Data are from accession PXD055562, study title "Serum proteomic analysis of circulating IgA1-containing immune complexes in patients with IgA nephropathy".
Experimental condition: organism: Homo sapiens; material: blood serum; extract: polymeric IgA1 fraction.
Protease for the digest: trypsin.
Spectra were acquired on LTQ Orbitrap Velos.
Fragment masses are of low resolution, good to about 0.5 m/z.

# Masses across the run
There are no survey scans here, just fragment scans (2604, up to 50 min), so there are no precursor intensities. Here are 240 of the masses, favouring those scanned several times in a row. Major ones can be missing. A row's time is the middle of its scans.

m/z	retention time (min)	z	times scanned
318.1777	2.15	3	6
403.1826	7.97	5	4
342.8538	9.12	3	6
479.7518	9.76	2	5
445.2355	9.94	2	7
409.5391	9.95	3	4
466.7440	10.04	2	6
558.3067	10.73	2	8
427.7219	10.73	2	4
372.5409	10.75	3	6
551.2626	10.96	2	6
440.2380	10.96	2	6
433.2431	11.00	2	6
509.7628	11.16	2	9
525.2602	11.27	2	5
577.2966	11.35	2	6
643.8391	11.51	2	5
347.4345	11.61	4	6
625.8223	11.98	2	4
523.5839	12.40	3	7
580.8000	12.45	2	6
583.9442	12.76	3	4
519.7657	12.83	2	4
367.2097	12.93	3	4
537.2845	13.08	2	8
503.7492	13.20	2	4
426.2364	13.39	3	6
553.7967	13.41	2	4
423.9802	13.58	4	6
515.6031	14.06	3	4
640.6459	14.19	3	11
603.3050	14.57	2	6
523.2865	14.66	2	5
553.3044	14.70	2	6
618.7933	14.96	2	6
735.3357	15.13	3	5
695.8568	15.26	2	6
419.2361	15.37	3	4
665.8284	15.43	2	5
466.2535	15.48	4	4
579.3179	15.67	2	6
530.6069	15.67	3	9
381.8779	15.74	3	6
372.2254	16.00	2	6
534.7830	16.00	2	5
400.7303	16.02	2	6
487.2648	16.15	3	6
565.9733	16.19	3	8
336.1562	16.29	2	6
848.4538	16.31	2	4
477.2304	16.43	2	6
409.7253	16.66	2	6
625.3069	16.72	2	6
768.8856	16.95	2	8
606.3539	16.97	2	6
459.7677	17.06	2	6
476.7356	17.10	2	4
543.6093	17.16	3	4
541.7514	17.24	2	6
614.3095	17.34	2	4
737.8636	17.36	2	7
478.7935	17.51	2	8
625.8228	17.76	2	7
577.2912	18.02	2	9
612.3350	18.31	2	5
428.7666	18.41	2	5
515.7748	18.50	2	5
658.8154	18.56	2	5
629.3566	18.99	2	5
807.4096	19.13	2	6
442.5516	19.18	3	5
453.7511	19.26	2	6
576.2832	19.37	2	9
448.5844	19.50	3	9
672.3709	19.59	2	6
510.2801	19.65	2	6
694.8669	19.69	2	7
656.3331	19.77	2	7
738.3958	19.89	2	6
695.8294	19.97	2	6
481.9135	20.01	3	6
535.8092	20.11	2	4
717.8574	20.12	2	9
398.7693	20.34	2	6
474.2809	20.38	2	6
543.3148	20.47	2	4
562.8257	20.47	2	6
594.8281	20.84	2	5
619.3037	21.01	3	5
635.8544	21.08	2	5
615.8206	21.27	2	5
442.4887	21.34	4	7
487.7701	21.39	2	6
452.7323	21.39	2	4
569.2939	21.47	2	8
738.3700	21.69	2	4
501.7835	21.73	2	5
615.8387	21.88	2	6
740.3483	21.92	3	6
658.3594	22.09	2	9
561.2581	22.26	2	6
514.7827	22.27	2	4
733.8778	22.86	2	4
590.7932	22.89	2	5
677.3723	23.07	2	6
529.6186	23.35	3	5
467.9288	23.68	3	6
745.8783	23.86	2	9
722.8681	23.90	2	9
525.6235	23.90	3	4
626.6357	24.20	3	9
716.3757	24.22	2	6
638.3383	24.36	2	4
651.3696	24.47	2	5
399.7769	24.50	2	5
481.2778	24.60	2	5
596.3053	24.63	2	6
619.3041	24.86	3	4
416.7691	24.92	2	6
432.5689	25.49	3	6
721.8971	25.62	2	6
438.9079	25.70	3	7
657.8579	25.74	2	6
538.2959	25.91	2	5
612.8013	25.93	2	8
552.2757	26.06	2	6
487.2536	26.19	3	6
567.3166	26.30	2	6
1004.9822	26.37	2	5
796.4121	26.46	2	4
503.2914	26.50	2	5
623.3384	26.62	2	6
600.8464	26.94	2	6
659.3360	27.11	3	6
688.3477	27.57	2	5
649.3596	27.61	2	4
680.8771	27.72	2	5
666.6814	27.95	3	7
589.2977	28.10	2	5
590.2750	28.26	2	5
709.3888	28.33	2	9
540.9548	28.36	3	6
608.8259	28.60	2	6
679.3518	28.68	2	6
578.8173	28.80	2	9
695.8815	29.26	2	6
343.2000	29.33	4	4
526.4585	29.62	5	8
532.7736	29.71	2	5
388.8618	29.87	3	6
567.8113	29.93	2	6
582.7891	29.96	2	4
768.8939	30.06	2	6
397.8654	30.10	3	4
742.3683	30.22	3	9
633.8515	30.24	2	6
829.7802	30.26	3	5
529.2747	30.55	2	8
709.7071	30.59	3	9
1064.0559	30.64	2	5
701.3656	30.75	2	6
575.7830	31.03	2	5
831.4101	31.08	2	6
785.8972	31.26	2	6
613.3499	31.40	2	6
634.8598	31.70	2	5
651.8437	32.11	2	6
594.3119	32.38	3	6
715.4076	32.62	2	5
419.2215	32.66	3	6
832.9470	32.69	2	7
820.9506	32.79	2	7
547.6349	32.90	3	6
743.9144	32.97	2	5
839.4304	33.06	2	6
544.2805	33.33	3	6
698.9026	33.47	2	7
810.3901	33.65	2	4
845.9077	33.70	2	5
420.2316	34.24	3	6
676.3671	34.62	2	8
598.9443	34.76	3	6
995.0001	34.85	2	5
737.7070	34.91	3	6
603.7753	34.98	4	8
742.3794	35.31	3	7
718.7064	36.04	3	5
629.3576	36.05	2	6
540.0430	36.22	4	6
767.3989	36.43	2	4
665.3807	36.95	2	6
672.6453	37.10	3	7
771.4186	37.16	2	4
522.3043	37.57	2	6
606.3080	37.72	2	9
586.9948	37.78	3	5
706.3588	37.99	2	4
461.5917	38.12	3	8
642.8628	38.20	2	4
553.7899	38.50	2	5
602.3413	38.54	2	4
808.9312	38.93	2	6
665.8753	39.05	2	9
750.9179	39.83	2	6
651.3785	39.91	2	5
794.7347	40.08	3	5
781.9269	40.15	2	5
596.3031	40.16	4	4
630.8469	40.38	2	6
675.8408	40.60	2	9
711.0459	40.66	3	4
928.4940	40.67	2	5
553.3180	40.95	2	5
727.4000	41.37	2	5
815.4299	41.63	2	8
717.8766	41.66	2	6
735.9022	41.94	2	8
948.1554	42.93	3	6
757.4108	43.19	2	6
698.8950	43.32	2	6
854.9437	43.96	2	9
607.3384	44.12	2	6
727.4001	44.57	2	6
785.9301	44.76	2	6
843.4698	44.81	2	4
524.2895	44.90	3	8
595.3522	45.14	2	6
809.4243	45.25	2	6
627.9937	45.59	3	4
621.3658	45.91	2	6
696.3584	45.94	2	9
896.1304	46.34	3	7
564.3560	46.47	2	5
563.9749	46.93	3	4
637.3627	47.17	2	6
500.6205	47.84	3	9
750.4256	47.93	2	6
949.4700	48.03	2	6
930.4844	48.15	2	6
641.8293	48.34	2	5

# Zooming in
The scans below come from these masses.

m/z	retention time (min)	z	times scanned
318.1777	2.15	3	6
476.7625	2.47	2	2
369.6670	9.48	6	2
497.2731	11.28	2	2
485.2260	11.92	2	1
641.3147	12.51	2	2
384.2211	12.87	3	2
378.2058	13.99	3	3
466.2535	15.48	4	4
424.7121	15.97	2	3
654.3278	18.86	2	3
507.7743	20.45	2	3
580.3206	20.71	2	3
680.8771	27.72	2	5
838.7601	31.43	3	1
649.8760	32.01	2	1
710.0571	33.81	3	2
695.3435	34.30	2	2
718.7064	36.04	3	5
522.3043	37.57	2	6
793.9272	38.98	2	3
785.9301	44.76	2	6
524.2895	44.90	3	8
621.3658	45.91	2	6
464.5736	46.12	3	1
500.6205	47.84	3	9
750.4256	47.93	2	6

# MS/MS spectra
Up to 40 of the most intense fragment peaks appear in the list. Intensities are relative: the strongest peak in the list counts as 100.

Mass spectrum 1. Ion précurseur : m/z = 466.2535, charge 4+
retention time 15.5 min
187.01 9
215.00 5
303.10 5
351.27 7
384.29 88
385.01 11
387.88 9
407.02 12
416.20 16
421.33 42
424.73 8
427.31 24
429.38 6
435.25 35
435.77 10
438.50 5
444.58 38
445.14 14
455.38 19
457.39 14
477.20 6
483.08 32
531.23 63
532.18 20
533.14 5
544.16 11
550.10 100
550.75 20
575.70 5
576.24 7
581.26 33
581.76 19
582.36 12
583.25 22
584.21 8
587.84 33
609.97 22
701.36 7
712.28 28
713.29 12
Best candidate: TLRPDESKPHGIDIQR
P(correct): 0.99
Identified fragments: 187.01 a(2), 215.00 b(2), 303.10 y(2), 351.27 y(6) 2+, 384.29 y(10) 3+, 407.02 b(11) 3+, 416.20 y(3), 427.31 y(11) 3+, 444.58 b(12) 3+, 455.38 b(8)-H2O 2+, 483.08 b(13) 3+, 531.23 y(4), 550.10 y(14) 3+, 576.24 y(10) 2+, 581.26 b(10) 2+, 583.25 b(5), 584.21 b(5) iso1, 587.84 y(15) 3+, 609.97 b(11) 2+, 701.36 y(6), 712.28 b(6), 713.29 b(6) iso1

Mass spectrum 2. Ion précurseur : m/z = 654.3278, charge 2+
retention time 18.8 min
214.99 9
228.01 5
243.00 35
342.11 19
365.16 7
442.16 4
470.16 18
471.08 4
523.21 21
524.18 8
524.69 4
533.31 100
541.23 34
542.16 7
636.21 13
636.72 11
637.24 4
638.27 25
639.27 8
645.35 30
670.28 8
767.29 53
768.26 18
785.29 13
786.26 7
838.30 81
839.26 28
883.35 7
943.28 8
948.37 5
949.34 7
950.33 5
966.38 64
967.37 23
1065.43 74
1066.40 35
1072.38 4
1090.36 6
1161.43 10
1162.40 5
Best candidate: LEVQAEDGTFAK
P(correct): 0.99
Identified fragments: 214.99 a(2), 243.00 b(2), 342.11 b(3), 365.16 y(3), 442.16 a(4), 470.16 b(4), 471.08 b(4) iso1, 523.21 y(5) or b(5)-H2O, 533.31 y(10) 2+, 541.23 b(5), 542.16 b(5) iso1, 638.27 y(6), 639.27 y(6) iso1, 645.35 parent-H2O 2+, 670.28 b(6), 767.29 y(7), 785.29 b(7), 786.26 b(7) iso1, 838.30 y(8), 839.26 y(8) iso1, 943.28 b(9), 948.37 y(9)-H2O, 949.34 y(9)-NH3, 950.33 y(9)-NH3 iso1, 966.38 y(9), 967.37 y(9) iso1, 1065.43 y(10), 1066.40 y(10) iso1, 1072.38 b(10)-H2O, 1090.36 b(10), 1161.43 b(11), 1162.40 b(11) iso1

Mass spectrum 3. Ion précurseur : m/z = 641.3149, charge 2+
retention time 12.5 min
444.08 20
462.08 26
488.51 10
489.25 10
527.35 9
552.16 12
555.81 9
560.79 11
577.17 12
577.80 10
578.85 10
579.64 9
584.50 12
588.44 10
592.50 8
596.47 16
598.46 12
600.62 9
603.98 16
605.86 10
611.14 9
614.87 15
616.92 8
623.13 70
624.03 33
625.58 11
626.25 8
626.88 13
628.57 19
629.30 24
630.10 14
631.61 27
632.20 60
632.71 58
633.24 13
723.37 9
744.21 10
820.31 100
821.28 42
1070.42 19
Best candidate: PNSYPPHNVEK
P(correct): 0.99
Identified fragments: 444.08 b(4)-H2O, 462.08 b(4), 489.25 y(4), 626.25 y(5), 632.20 parent-H2O 2+, 723.37 y(6), 820.31 y(7), 821.28 y(7) iso1, 1070.42 y(9)

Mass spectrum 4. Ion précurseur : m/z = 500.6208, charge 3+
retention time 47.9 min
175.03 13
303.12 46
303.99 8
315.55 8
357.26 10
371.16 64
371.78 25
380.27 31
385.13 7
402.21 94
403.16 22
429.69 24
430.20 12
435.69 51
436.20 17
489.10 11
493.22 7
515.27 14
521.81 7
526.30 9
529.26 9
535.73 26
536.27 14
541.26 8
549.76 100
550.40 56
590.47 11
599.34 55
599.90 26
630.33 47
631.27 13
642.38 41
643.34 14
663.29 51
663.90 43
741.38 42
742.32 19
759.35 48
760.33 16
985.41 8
Best candidate: SKLEALVEDLVQR
P(correct): 0.80
Next best: AKLESLVEDLVQR, 0.20
Another sequence also explains some of the peaks.
Identified fragments for the leading candidate: 175.03 y(1), 303.12 y(2), 315.55 y(5) 2+, 371.16 b(7) 2+, 380.27 y(6) 2+, 385.13 y(3)-NH3, 402.21 y(3), 403.16 y(3) iso1, 429.69 y(7) 2+, 435.69 b(8) 2+, 493.22 b(9) 2+, 515.27 y(4), 521.81 y(9) 2+, 529.26 b(5), 549.76 b(10) 2+, 590.47 b(11)-H2O 2+, 599.34 b(11) 2+, 630.33 y(5), 631.27 y(5) iso1, 642.38 b(6), 643.34 b(6) iso1, 663.29 b(12) 2+, 741.38 b(7), 742.32 b(7) iso1, 759.35 y(6), 760.33 y(6) iso1, 985.41 b(9)

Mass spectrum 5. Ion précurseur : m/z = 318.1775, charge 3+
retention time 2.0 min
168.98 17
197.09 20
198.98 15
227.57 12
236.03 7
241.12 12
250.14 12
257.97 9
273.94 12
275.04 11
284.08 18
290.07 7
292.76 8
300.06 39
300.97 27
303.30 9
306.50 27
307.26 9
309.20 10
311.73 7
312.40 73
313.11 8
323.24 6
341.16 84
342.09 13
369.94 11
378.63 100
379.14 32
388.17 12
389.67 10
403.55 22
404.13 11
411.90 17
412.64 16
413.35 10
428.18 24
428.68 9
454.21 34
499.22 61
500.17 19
Best candidate: PVSSQIGHK
P(correct): 0.95
Identified fragments: 197.09 b(2), 227.57 y(4) 2+, 250.14 b(5) 2+, 284.08 b(3) or y(2), 312.40 parent-H2O 3+, 323.24 y(3)-H2O, 341.16 y(3), 378.63 y(7) 2+, 428.18 y(8) 2+, 454.21 y(4), 499.22 b(5), 500.17 b(5) iso1

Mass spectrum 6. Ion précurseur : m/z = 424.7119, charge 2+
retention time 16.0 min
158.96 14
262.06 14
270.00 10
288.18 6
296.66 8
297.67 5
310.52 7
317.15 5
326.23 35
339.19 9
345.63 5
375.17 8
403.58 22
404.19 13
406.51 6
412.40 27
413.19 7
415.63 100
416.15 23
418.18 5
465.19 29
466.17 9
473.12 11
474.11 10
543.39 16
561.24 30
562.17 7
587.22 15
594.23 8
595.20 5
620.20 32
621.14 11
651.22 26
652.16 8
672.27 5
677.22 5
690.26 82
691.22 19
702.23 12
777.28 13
Best candidate: ASEWLDK
P(correct): 0.99
Identified fragments: 262.06 y(2), 270.00 b(3)-H2O, 288.18 b(3), 345.63 y(5) 2+, 375.17 y(3), 415.63 parent-H2O 2+, 561.24 y(4), 562.17 y(4) iso1, 587.22 b(5), 672.27 y(5)-H2O, 690.26 y(5), 691.22 y(5) iso1, 702.23 b(6), 777.28 y(6)

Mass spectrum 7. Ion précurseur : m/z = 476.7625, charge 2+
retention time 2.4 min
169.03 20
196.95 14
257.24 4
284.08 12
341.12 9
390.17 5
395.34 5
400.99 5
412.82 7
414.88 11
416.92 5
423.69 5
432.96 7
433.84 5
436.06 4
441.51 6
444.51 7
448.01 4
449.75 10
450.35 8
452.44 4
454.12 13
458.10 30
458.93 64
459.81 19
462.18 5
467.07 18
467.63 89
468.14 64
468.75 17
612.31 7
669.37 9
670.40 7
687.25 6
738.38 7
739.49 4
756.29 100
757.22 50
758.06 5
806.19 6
The same neutral mass as scan 5, in a different charge state and at about the same time. Shared peaks include scan 5's b(2), y(3) and y(4).
Best candidate: PVSSQIGHK
P(correct): 0.90
Identified fragments: 169.03 a(2), 196.95 b(2), 284.08 y(2) or b(3), 341.12 y(3), 454.12 y(4), 467.63 parent-H2O 2+, 612.31 b(6), 669.37 y(6) or b(7), 738.38 y(7)-H2O, 739.49 y(7)-H2O iso1, 756.29 y(7), 757.22 y(7) iso1, 806.19 b(8)

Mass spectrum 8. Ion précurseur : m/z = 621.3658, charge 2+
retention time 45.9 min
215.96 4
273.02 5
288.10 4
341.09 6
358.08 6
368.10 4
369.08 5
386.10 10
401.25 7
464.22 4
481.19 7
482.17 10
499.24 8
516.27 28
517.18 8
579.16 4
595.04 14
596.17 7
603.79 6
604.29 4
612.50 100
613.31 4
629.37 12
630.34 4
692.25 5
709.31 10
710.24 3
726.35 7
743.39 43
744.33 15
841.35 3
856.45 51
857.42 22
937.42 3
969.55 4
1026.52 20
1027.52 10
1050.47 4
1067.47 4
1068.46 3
Best candidate: TNGLLNIDLLR
P(correct): 0.99
Identified fragments: 215.96 b(2), 273.02 b(3), 288.10 y(2), 358.08 a(4), 368.10 b(4)-H2O, 369.08 b(4)-NH3, 386.10 b(4), 401.25 y(3), 481.19 b(5)-H2O, 482.17 b(5)-NH3, 516.27 y(4), 517.18 y(4) iso1, 612.50 parent-H2O 2+, 629.37 y(5), 630.34 y(5) iso1, 709.31 b(7)-NH3, 710.24 b(7)-NH3 iso1, 743.39 y(6), 744.33 y(6) iso1, 841.35 b(8), 856.45 y(7), 857.42 y(7) iso1, 937.42 b(9)-NH3, 969.55 y(8), 1026.52 y(9), 1027.52 y(9) iso1, 1050.47 b(10)-NH3, 1067.47 b(10), 1068.46 b(10) iso1

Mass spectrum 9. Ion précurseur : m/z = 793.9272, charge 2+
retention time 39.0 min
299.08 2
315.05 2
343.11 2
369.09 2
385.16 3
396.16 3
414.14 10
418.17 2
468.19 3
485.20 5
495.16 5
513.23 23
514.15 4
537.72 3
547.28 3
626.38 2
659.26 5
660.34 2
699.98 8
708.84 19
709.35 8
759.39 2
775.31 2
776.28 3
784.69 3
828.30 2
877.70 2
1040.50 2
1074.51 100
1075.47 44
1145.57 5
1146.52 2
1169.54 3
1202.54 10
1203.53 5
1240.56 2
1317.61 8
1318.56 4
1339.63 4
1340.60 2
Best candidate: AVVDGAPAM[Oxidation]VLEAVTK
P(correct): 0.95
Identified fragments: 385.16 b(4), 414.14 a(5), 418.17 y(4), 485.20 a(6), 495.16 b(6)-H2O, 513.23 b(6), 514.15 b(6) iso1, 537.72 y(10) 2+, 547.28 y(5), 659.26 y(13) 2+, 660.34 y(6), 708.84 y(14) 2+, 759.39 y(7), 828.30 b(9), 1040.50 b(11), 1074.51 y(10), 1075.47 y(10) iso1, 1145.57 y(11), 1146.52 y(11) iso1, 1169.54 b(12), 1202.54 y(12), 1203.53 y(12) iso1, 1240.56 b(13), 1317.61 y(13), 1318.56 y(13) iso1, 1339.63 b(14), 1340.60 b(14) iso1

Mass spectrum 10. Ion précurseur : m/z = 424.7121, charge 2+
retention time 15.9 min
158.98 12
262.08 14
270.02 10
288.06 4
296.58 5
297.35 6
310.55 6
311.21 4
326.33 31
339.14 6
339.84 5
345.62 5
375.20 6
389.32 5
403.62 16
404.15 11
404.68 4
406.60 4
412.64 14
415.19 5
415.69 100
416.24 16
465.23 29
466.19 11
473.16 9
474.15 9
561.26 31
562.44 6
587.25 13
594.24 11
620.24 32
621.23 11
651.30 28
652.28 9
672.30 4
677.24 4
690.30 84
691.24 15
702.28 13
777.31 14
The same precursor as scan 6 and at about the same time. The peaks in common include that scan's b(5), b(6), y(2), y(3), y(4), y(5), y(5) 2+ and y(6).
Best candidate: ASEWLDK
P(correct): 0.99
Identified fragments: 262.08 y(2), 270.02 b(3)-H2O, 288.06 b(3), 345.62 y(5) 2+, 375.20 y(3), 389.32 y(6) 2+, 415.69 parent-H2O 2+, 561.26 y(4), 562.44 y(4) iso1, 587.25 b(5), 672.30 y(5)-H2O, 690.30 y(5), 691.24 y(5) iso1, 702.28 b(6), 777.31 y(6)

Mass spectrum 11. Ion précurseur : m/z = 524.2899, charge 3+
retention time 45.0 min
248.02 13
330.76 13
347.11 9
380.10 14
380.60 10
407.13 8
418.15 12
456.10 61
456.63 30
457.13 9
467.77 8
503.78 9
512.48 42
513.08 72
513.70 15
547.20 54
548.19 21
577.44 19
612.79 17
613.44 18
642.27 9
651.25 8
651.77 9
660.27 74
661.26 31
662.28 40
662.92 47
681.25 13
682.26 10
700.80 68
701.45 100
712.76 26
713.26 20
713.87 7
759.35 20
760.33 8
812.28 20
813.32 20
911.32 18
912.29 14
Against scan 9, this peptide measures about 15.99 Da lighter. Shared peaks include that scan's y(4), y(5), y(6) and y(7). Moved by the same mass, divided by the ion's charge: that scan's b(9) to 812.28, y(14) 2+ to 700.80.
Best candidate: AVVDGAPAMVLEAVTK
P(correct): 0.99
Identified fragments: 248.02 y(2), 330.76 y(6) 2+, 347.11 y(3), 380.10 y(7) 2+, 407.13 b(9) 2+, 418.15 y(4), 456.10 b(10) 2+, 503.78 b(11)-H2O 2+, 512.48 b(11) 2+, 547.20 y(5), 548.19 y(5) iso1, 577.44 b(12) 2+, 612.79 b(13) 2+, 642.27 y(6)-H2O or y(13)-H2O 2+, 651.77 y(13) 2+, 660.27 y(6), 661.26 y(6) iso1, 662.28 b(14) 2+, 681.25 b(8), 700.80 y(14) 2+, 712.76 b(15) 2+, 759.35 y(7), 760.33 y(7) iso1, 812.28 b(9), 911.32 b(10)

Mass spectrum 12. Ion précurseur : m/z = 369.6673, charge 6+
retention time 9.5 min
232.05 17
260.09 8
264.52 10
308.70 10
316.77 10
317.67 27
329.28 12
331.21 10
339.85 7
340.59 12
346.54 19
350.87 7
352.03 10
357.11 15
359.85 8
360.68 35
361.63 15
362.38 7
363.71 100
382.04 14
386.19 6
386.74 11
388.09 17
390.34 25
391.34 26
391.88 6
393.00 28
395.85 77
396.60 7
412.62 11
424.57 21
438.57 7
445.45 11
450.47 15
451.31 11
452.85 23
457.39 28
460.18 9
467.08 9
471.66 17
Best candidate: HEDHDHEHGSLGAHEHGVGR
P(correct): 0.99
Identified fragments: 232.05 y(2), 260.09 b(4) 2+, 331.21 y(3), 382.04 b(3), 386.19 b(6) 2+, 388.09 y(4)

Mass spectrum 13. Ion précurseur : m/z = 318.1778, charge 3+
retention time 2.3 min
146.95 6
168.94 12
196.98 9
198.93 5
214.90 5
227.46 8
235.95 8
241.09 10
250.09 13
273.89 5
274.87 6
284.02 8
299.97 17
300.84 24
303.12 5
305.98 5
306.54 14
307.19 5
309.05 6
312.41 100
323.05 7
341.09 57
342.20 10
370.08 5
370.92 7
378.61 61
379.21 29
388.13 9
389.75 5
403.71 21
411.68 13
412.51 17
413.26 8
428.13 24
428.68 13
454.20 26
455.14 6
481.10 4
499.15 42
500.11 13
The same precursor as scan 5 and at about the same time. Recurring here: that scan's b(2), b(5), b(5) 2+, y(3), y(4), y(4) 2+, y(7) 2+ and y(8) 2+.
Best candidate: PVSSQIGHK
P(correct): 0.98
Identified fragments: 146.95 y(1), 168.94 a(2), 196.98 b(2), 227.46 y(4) 2+, 241.09 b(5)-H2O 2+, 250.09 b(5) 2+, 284.02 y(2) or b(3), 306.54 b(6) 2+, 312.41 parent-H2O 3+, 323.05 y(3)-H2O, 341.09 y(3), 378.61 y(7) 2+, 403.71 b(8) 2+, 428.13 y(8) 2+, 454.20 y(4), 455.14 y(4) iso1, 481.10 b(5)-H2O, 499.15 b(5), 500.11 b(5) iso1

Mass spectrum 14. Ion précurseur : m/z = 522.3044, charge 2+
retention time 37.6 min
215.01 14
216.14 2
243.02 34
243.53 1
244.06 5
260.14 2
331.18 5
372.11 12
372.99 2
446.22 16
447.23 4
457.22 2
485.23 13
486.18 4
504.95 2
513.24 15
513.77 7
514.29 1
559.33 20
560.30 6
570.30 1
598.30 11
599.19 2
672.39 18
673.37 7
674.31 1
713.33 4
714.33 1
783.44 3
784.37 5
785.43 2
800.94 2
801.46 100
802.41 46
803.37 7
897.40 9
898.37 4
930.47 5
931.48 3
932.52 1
Best candidate: MRSALLQPK
P(correct): 0.85
Identified fragments: 243.02 y(4) 2+, 244.06 y(2), 372.11 y(3), 372.99 y(3) iso1, 446.22 b(4), 447.23 b(4) iso1, 485.23 y(4), 486.18 y(4) iso1, 513.24 parent-H2O 2+, 559.33 b(5), 560.30 b(5) iso1, 598.30 y(5), 599.19 y(5) iso1, 672.39 b(6), 673.37 b(6) iso1, 783.44 b(7)-NH3, 897.40 b(8), 898.37 b(8) iso1

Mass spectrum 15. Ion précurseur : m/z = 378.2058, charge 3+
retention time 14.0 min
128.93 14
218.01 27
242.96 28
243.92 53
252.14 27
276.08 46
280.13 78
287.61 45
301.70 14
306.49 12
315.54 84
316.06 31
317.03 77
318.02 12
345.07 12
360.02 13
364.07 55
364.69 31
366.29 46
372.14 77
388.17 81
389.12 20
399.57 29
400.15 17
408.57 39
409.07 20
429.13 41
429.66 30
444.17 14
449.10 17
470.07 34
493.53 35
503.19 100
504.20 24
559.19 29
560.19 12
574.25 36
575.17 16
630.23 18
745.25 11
Best candidate: FKPADADAVAK
P(correct): 0.99
Identified fragments: 128.93 y(1)-H2O, 218.01 y(2), 252.14 y(5) 2+, 276.08 b(2), 280.13 b(5) 2+, 287.61 y(6) 2+, 315.54 b(6) 2+, 317.03 y(3), 345.07 y(7) 2+ or a(3), 372.14 parent-H2O 3+, 388.17 y(4), 389.12 y(4) iso1, 399.57 b(8)-H2O 2+, 408.57 b(8) 2+, 429.13 y(9) 2+, 444.17 b(4), 449.10 b(9)-H2O 2+, 493.53 y(10) 2+ or b(10) 2+, 503.19 y(5), 504.20 y(5) iso1, 559.19 b(5), 560.19 b(5) iso1, 574.25 y(6), 575.17 y(6) iso1, 630.23 b(6), 745.25 b(7)

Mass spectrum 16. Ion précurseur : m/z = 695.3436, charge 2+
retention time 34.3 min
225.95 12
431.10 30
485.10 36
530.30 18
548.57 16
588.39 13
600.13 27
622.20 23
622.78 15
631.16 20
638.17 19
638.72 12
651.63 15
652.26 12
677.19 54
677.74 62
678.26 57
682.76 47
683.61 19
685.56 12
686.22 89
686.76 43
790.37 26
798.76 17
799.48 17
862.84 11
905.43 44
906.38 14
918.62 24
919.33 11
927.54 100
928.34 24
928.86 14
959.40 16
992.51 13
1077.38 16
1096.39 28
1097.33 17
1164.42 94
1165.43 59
Best candidate: PQSGDDLFVHFK
P(correct): 0.99
Identified fragments: 225.95 b(2), 431.10 y(3), 485.10 b(5), 530.30 y(4), 600.13 b(6), 622.20 b(11) 2+, 677.19 y(5), 686.22 parent-H2O 2+, 790.37 y(6), 905.43 y(7), 906.38 y(7) iso1, 959.40 b(9), 1077.38 y(9), 1096.39 b(10), 1097.33 b(10) iso1, 1164.42 y(10), 1165.43 y(10) iso1

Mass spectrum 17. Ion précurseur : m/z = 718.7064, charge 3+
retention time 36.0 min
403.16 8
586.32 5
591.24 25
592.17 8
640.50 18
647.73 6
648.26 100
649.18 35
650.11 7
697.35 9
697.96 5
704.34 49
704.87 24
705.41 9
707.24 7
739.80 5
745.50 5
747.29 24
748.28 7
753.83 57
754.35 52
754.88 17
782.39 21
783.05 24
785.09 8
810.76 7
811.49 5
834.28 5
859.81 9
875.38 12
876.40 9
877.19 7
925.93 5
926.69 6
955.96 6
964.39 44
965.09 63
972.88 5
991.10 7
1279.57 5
Best candidate: IIFLVHPDQSEQVGGMVER
P(correct): 0.99
Identified fragments: 403.16 y(3), 586.32 b(5), 591.24 y(5), 592.17 y(5) iso1, 640.50 b(11) 2+, 648.26 y(6), 649.18 y(6) iso1, 704.34 b(12) 2+, 707.24 y(13)-H2O 2+, 747.29 y(7), 748.28 y(7) iso1, 753.83 b(13) 2+, 782.39 b(14) 2+, 785.09 y(14) 2+, 810.76 b(15) 2+, 834.28 y(15) 2+, 875.38 y(8), 925.93 b(17) 2+, 964.39 y(17) 2+, 1279.57 b(11)

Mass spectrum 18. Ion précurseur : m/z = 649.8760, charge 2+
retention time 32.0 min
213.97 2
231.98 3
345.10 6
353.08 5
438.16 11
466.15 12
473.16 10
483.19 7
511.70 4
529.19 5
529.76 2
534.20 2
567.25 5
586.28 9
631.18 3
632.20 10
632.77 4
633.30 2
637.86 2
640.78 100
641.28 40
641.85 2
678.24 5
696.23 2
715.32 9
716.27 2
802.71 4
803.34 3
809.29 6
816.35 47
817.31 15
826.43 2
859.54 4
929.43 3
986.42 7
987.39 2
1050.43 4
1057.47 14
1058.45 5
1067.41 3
Best candidate: QIAGITEIQLGR
P(correct): 0.99
Identified fragments: 231.98 y(2), 345.10 y(3), 353.08 b(4)-NH3, 466.15 b(5)-NH3, 473.16 y(4), 483.19 b(5), 529.19 y(10) 2+, 567.25 b(6)-NH3, 586.28 y(5), 640.78 parent-H2O 2+, 696.23 b(7)-NH3, 715.32 y(6), 716.27 y(6) iso1, 809.29 b(8)-NH3, 816.35 y(7), 817.31 y(7) iso1, 826.43 b(8), 929.43 y(8), 986.42 y(9), 987.39 y(9) iso1, 1050.43 b(10)-NH3, 1057.47 y(10), 1058.45 y(10) iso1, 1067.41 b(10)

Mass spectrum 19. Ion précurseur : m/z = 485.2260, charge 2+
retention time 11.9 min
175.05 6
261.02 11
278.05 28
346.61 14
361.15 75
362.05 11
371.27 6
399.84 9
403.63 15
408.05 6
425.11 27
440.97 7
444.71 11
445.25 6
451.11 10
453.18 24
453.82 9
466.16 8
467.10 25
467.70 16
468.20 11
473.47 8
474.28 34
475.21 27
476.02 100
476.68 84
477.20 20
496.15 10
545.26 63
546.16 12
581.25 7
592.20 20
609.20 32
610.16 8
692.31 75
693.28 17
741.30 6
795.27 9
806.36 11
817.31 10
Best candidate: YNM[Oxidation]ALGER
P(correct): 0.99
Identified fragments: 175.05 y(1), 261.02 b(2)-NH3, 278.05 b(2), 346.61 y(6) 2+, 361.15 y(3), 362.05 y(3) iso1, 403.63 y(7) 2+, 408.05 b(3)-NH3, 425.11 b(3), 474.28 y(4), 476.02 parent-H2O 2+, 496.15 b(4), 545.26 y(5), 546.16 y(5) iso1, 581.25 a(5), 592.20 b(5)-NH3, 609.20 b(5), 610.16 b(5) iso1, 692.31 y(6), 693.28 y(6) iso1, 795.27 b(7), 806.36 y(7)

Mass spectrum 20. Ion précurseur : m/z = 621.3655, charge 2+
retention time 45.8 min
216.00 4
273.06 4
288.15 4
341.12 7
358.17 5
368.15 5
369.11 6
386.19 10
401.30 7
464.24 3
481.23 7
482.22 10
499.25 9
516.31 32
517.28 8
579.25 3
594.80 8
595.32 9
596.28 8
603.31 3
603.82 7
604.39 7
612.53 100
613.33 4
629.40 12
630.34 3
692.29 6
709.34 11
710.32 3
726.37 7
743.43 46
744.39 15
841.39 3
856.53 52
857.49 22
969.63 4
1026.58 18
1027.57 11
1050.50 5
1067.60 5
Same precursor as scan 8 and at about the same time. Recurring here: scan 8's y(2), y(3), y(4), y(5), y(6), y(7), y(8) and y(9).
Best candidate: TNGLLNIDLLR
P(correct): 0.99
Identified fragments: 216.00 b(2), 273.06 b(3), 288.15 y(2), 358.17 a(4), 368.15 b(4)-H2O, 369.11 b(4)-NH3, 386.19 b(4), 401.30 y(3), 481.23 b(5)-H2O, 482.22 b(5)-NH3, 499.25 b(5), 516.31 y(4), 517.28 y(4) iso1, 595.32 b(6)-H2O, 612.53 parent-H2O 2+, 613.33 b(6), 629.40 y(5), 630.34 y(5) iso1, 709.34 b(7)-NH3, 710.32 b(7)-NH3 iso1, 743.43 y(6), 744.39 y(6) iso1, 841.39 b(8), 856.53 y(7), 857.49 y(7) iso1, 969.63 y(8), 1026.58 y(9), 1027.57 y(9) iso1, 1050.50 b(10)-NH3, 1067.60 b(10)

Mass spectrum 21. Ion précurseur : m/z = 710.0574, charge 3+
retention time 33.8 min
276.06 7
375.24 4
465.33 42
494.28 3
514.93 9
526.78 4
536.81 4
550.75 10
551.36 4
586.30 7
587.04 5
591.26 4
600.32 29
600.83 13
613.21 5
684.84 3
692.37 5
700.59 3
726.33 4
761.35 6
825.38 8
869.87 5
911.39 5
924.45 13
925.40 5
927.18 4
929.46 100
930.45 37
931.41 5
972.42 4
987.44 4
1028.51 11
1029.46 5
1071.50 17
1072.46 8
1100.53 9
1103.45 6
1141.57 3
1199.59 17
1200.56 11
Best candidate: VFKPGTEEVIVPAGTLVDEK
P(correct): 0.90
Identified fragments: 276.06 y(2), 375.24 b(3), 465.33 y(9) 2+, 494.28 b(9) 2+, 514.93 y(10) 2+, 550.75 b(10) 2+, 586.30 y(5)-NH3, 591.26 b(11)-H2O 2+, 600.32 b(11) 2+, 613.21 b(6)-NH3, 761.35 y(7), 911.39 y(9)-H2O, 927.18 b(18) 2+, 929.46 y(9), 930.45 y(9) iso1, 987.44 b(9), 1028.51 y(10), 1029.46 y(10) iso1, 1100.53 b(10), 1141.57 y(11), 1199.59 b(11), 1200.56 b(11) iso1

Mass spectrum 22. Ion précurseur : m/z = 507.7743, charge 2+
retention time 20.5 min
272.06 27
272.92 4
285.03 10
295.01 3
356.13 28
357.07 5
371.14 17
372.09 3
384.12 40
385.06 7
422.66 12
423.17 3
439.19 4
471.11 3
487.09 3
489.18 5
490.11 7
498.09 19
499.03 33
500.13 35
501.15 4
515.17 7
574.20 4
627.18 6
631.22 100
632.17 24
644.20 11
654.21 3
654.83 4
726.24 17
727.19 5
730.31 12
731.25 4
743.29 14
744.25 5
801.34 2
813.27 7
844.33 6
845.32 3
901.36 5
Best candidate: LGNVMEVPR
P(correct): 0.99
Identified fragments: 272.06 y(2), 285.03 b(3), 356.13 a(4), 371.14 y(3), 372.09 y(3) iso1, 384.12 b(4), 385.06 b(4) iso1, 422.66 y(7) 2+, 498.09 b(5)-NH3, 499.03 parent-H2O 2+, 500.13 y(4), 501.15 y(4) iso1, 515.17 b(5), 627.18 b(6)-NH3, 631.22 y(5), 632.17 y(5) iso1, 644.20 b(6), 726.24 b(7)-NH3, 727.19 b(7)-NH3 iso1, 730.31 y(6), 731.25 y(6) iso1, 743.29 b(7), 744.25 b(7) iso1, 844.33 y(7), 845.32 y(7) iso1, 901.36 y(8)

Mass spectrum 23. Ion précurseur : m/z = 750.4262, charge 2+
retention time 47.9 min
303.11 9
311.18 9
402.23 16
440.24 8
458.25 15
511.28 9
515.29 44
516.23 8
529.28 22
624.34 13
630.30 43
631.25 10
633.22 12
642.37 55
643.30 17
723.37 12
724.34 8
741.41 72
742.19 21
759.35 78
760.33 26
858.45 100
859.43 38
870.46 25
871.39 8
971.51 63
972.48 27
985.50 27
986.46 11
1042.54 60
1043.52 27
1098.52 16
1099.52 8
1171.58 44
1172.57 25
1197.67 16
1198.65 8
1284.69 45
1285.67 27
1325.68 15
Best candidate: SKLEALVEDLVQR
P(correct): 0.99
Identified fragments: 303.11 y(2), 311.18 b(3)-H2O, 402.23 y(3), 440.24 b(4)-H2O, 458.25 b(4), 511.28 b(5)-H2O, 515.29 y(4), 516.23 y(4) iso1, 529.28 b(5), 624.34 b(6)-H2O, 630.30 y(5), 631.25 y(5) iso1, 642.37 b(6), 643.30 b(6) iso1, 723.37 b(7)-H2O, 759.35 y(6), 760.33 y(6) iso1, 858.45 y(7), 859.43 y(7) iso1, 870.46 b(8), 871.39 b(8) iso1, 971.51 y(8), 972.48 y(8) iso1, 985.50 b(9), 986.46 b(9) iso1, 1042.54 y(9), 1043.52 y(9) iso1, 1098.52 b(10), 1099.52 b(10) iso1, 1171.58 y(10), 1172.57 y(10) iso1, 1197.67 b(11), 1198.65 b(11) iso1, 1284.69 y(11), 1285.67 y(11) iso1, 1325.68 b(12)

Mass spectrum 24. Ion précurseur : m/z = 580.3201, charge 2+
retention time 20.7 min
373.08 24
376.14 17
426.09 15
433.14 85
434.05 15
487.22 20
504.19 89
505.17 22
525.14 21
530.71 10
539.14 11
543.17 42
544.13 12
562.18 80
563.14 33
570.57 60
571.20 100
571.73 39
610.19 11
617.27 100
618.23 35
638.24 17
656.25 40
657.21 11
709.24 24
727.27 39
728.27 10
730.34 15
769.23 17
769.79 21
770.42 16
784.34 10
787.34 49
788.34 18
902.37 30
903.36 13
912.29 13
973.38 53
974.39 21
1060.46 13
Best candidate: VSADGLLAGGATK
P(correct): 0.99
Identified fragments: 373.08 b(4), 376.14 y(4), 433.14 y(5), 434.05 y(5) iso1, 487.22 y(11) 2+ or y(6)-NH3, 504.19 y(6), 505.17 y(6) iso1, 525.14 b(6)-H2O, 530.71 y(12) 2+, 543.17 b(6), 544.13 b(6) iso1, 571.20 parent-H2O 2+, 617.27 y(7), 618.23 y(7) iso1, 638.24 b(7)-H2O, 656.25 b(7), 657.21 b(7) iso1, 709.24 b(8)-H2O, 727.27 b(8), 728.27 b(8) iso1, 730.34 y(8), 784.34 b(9), 787.34 y(9), 788.34 y(9) iso1, 902.37 y(10), 903.36 y(10) iso1, 912.29 b(11), 973.38 y(11), 974.39 y(11) iso1, 1060.46 y(12)

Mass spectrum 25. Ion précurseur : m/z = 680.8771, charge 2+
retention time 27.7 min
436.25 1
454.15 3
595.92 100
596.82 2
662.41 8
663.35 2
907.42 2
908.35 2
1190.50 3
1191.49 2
Best candidate: VAPGQLELVSYGK
P(correct): 0.80
Identified fragments: 454.15 y(4), 595.92 y(11) 2+, 907.42 b(9), 1190.50 y(11), 1191.49 y(11) iso1

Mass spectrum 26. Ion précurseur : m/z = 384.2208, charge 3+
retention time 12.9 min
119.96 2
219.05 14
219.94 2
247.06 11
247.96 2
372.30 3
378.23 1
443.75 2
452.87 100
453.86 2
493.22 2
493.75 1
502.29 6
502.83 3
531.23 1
Best candidate: FVSTSVKPTGK
P(correct): 0.90
Identified fragments: 219.05 a(2), 247.06 b(2), 452.87 y(9) 2+, 502.29 y(10) 2+

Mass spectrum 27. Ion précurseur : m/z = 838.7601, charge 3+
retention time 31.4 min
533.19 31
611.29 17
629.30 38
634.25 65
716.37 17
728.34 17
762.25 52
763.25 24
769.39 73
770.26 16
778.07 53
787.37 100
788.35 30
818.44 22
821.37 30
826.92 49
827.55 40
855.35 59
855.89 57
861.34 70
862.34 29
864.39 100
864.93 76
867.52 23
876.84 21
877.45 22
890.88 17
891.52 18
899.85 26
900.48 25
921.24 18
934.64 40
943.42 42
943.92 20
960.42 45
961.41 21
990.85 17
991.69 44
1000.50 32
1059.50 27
Best candidate: VTSEVLSAPATNGDIVVVQTQDDR
P(correct): 0.90
Identified fragments: 533.19 y(4), 611.29 b(6)-H2O, 629.30 b(6), 634.25 y(5), 716.37 b(7), 728.34 b(15) 2+, 762.25 y(6), 763.25 y(6) iso1, 769.39 b(8)-H2O or b(16)-H2O 2+, 778.07 b(16) 2+, 787.37 b(8), 788.35 b(8) iso1, 818.44 b(17)-H2O 2+, 827.55 b(17) 2+, 861.34 y(7), 862.34 y(7) iso1, 864.39 y(16) 2+, 877.45 b(18) 2+, 890.88 y(17)-H2O 2+, 899.85 y(17) 2+, 943.42 y(18) 2+, 960.42 y(8), 961.41 y(8) iso1, 991.69 b(20) 2+, 1000.50 y(19) 2+, 1059.50 y(9)

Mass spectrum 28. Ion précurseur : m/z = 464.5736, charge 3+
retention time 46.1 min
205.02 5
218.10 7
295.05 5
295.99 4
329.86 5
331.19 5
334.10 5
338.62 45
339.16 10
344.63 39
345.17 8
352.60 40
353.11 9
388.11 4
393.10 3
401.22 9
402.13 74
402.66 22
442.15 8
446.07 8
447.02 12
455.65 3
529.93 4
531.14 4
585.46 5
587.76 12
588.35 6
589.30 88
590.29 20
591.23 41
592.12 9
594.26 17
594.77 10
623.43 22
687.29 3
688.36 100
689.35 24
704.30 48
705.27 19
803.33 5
Best candidate: GFEQEIVEELAK
P(correct): 0.99
Identified fragments: 205.02 b(2), 218.10 y(2), 295.05 y(5) 2+, 331.19 y(3), 334.10 b(3), 344.63 y(6) 2+, 352.60 b(6) 2+, 401.22 y(7) 2+, 402.13 b(7) 2+, 442.15 y(4)-H2O, 529.93 y(9) 2+, 585.46 y(10)-H2O 2+, 587.76 b(10) 2+, 589.30 y(5), 590.29 y(5) iso1, 591.23 b(5), 592.12 b(5) iso1, 594.26 y(10) 2+, 623.43 b(11) 2+, 687.29 b(6)-NH3, 688.36 y(6), 689.35 y(6) iso1, 704.30 b(6), 705.27 b(6) iso1, 803.33 b(7)

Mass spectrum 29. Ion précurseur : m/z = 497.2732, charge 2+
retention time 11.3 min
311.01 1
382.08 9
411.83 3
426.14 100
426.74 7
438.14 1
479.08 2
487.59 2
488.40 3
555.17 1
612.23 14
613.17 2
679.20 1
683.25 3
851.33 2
Best candidate: AAPAAPAEPAK
P(correct): 0.99
Identified fragments: 311.01 b(4), 382.08 b(5), 426.14 y(9) 2+, 488.40 parent-H2O 2+, 612.23 y(6), 613.17 y(6) iso1, 679.20 b(8), 683.25 y(7)

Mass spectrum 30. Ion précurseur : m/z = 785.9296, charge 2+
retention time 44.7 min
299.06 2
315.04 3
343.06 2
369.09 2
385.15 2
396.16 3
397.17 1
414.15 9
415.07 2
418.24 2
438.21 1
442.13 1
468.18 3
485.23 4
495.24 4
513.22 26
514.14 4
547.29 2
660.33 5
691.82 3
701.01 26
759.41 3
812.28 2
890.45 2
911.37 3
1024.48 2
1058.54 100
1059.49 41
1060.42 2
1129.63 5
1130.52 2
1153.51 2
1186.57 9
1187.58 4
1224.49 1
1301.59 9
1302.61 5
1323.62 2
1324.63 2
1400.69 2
The same neutral mass as scan 11, at another charge and at about the same time. Recurring here: scan 11's b(9), b(10), y(4), y(5), y(6), y(7) and y(14) 2+.
Best candidate: AVVDGAPAMVLEAVTK
P(correct): 0.99
Identified fragments: 385.15 b(4), 414.15 a(5), 418.24 y(4), 485.23 a(6), 495.24 b(6)-H2O, 513.22 b(6), 514.14 b(6) iso1, 547.29 y(5), 660.33 y(6), 691.82 y(14)-H2O 2+, 701.01 y(14) 2+, 759.41 y(7), 812.28 b(9), 890.45 y(8), 911.37 b(10), 1024.48 b(11), 1058.54 y(10), 1059.49 y(10) iso1, 1129.63 y(11), 1130.52 y(11) iso1, 1153.51 b(12), 1186.57 y(12), 1187.58 y(12) iso1, 1301.59 y(13), 1302.61 y(13) iso1, 1323.62 b(14), 1324.63 b(14) iso1

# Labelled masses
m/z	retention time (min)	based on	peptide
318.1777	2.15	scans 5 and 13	PVSSQIGHK
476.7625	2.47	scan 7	PVSSQIGHK
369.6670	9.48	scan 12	HEDHDHEHGSLGAHEHGVGR
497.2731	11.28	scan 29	AAPAAPAEPAK
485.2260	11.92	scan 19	YNM[Oxidation]ALGER
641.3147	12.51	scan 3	PNSYPPHNVEK
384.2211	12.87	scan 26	FVSTSVKPTGK
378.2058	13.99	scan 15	FKPADADAVAK
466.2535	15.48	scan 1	TLRPDESKPHGIDIQR
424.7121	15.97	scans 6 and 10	ASEWLDK
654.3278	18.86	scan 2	LEVQAEDGTFAK
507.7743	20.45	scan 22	LGNVMEVPR
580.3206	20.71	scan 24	VSADGLLAGGATK
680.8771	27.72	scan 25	VAPGQLELVSYGK (uncertain)
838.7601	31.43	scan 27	VTSEVLSAPATNGDIVVVQTQDDR
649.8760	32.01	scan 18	QIAGITEIQLGR
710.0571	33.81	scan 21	VFKPGTEEVIVPAGTLVDEK
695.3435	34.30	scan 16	PQSGDDLFVHFK
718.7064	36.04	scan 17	IIFLVHPDQSEQVGGMVER
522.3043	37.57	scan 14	MRSALLQPK
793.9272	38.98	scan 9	AVVDGAPAM[Oxidation]VLEAVTK
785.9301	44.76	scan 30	AVVDGAPAMVLEAVTK
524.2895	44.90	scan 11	AVVDGAPAMVLEAVTK
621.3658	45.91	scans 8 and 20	TNGLLNIDLLR
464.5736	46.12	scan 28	GFEQEIVEELAK
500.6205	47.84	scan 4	SKLEALVEDLVQR (uncertain)
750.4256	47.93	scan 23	SKLEALVEDLVQR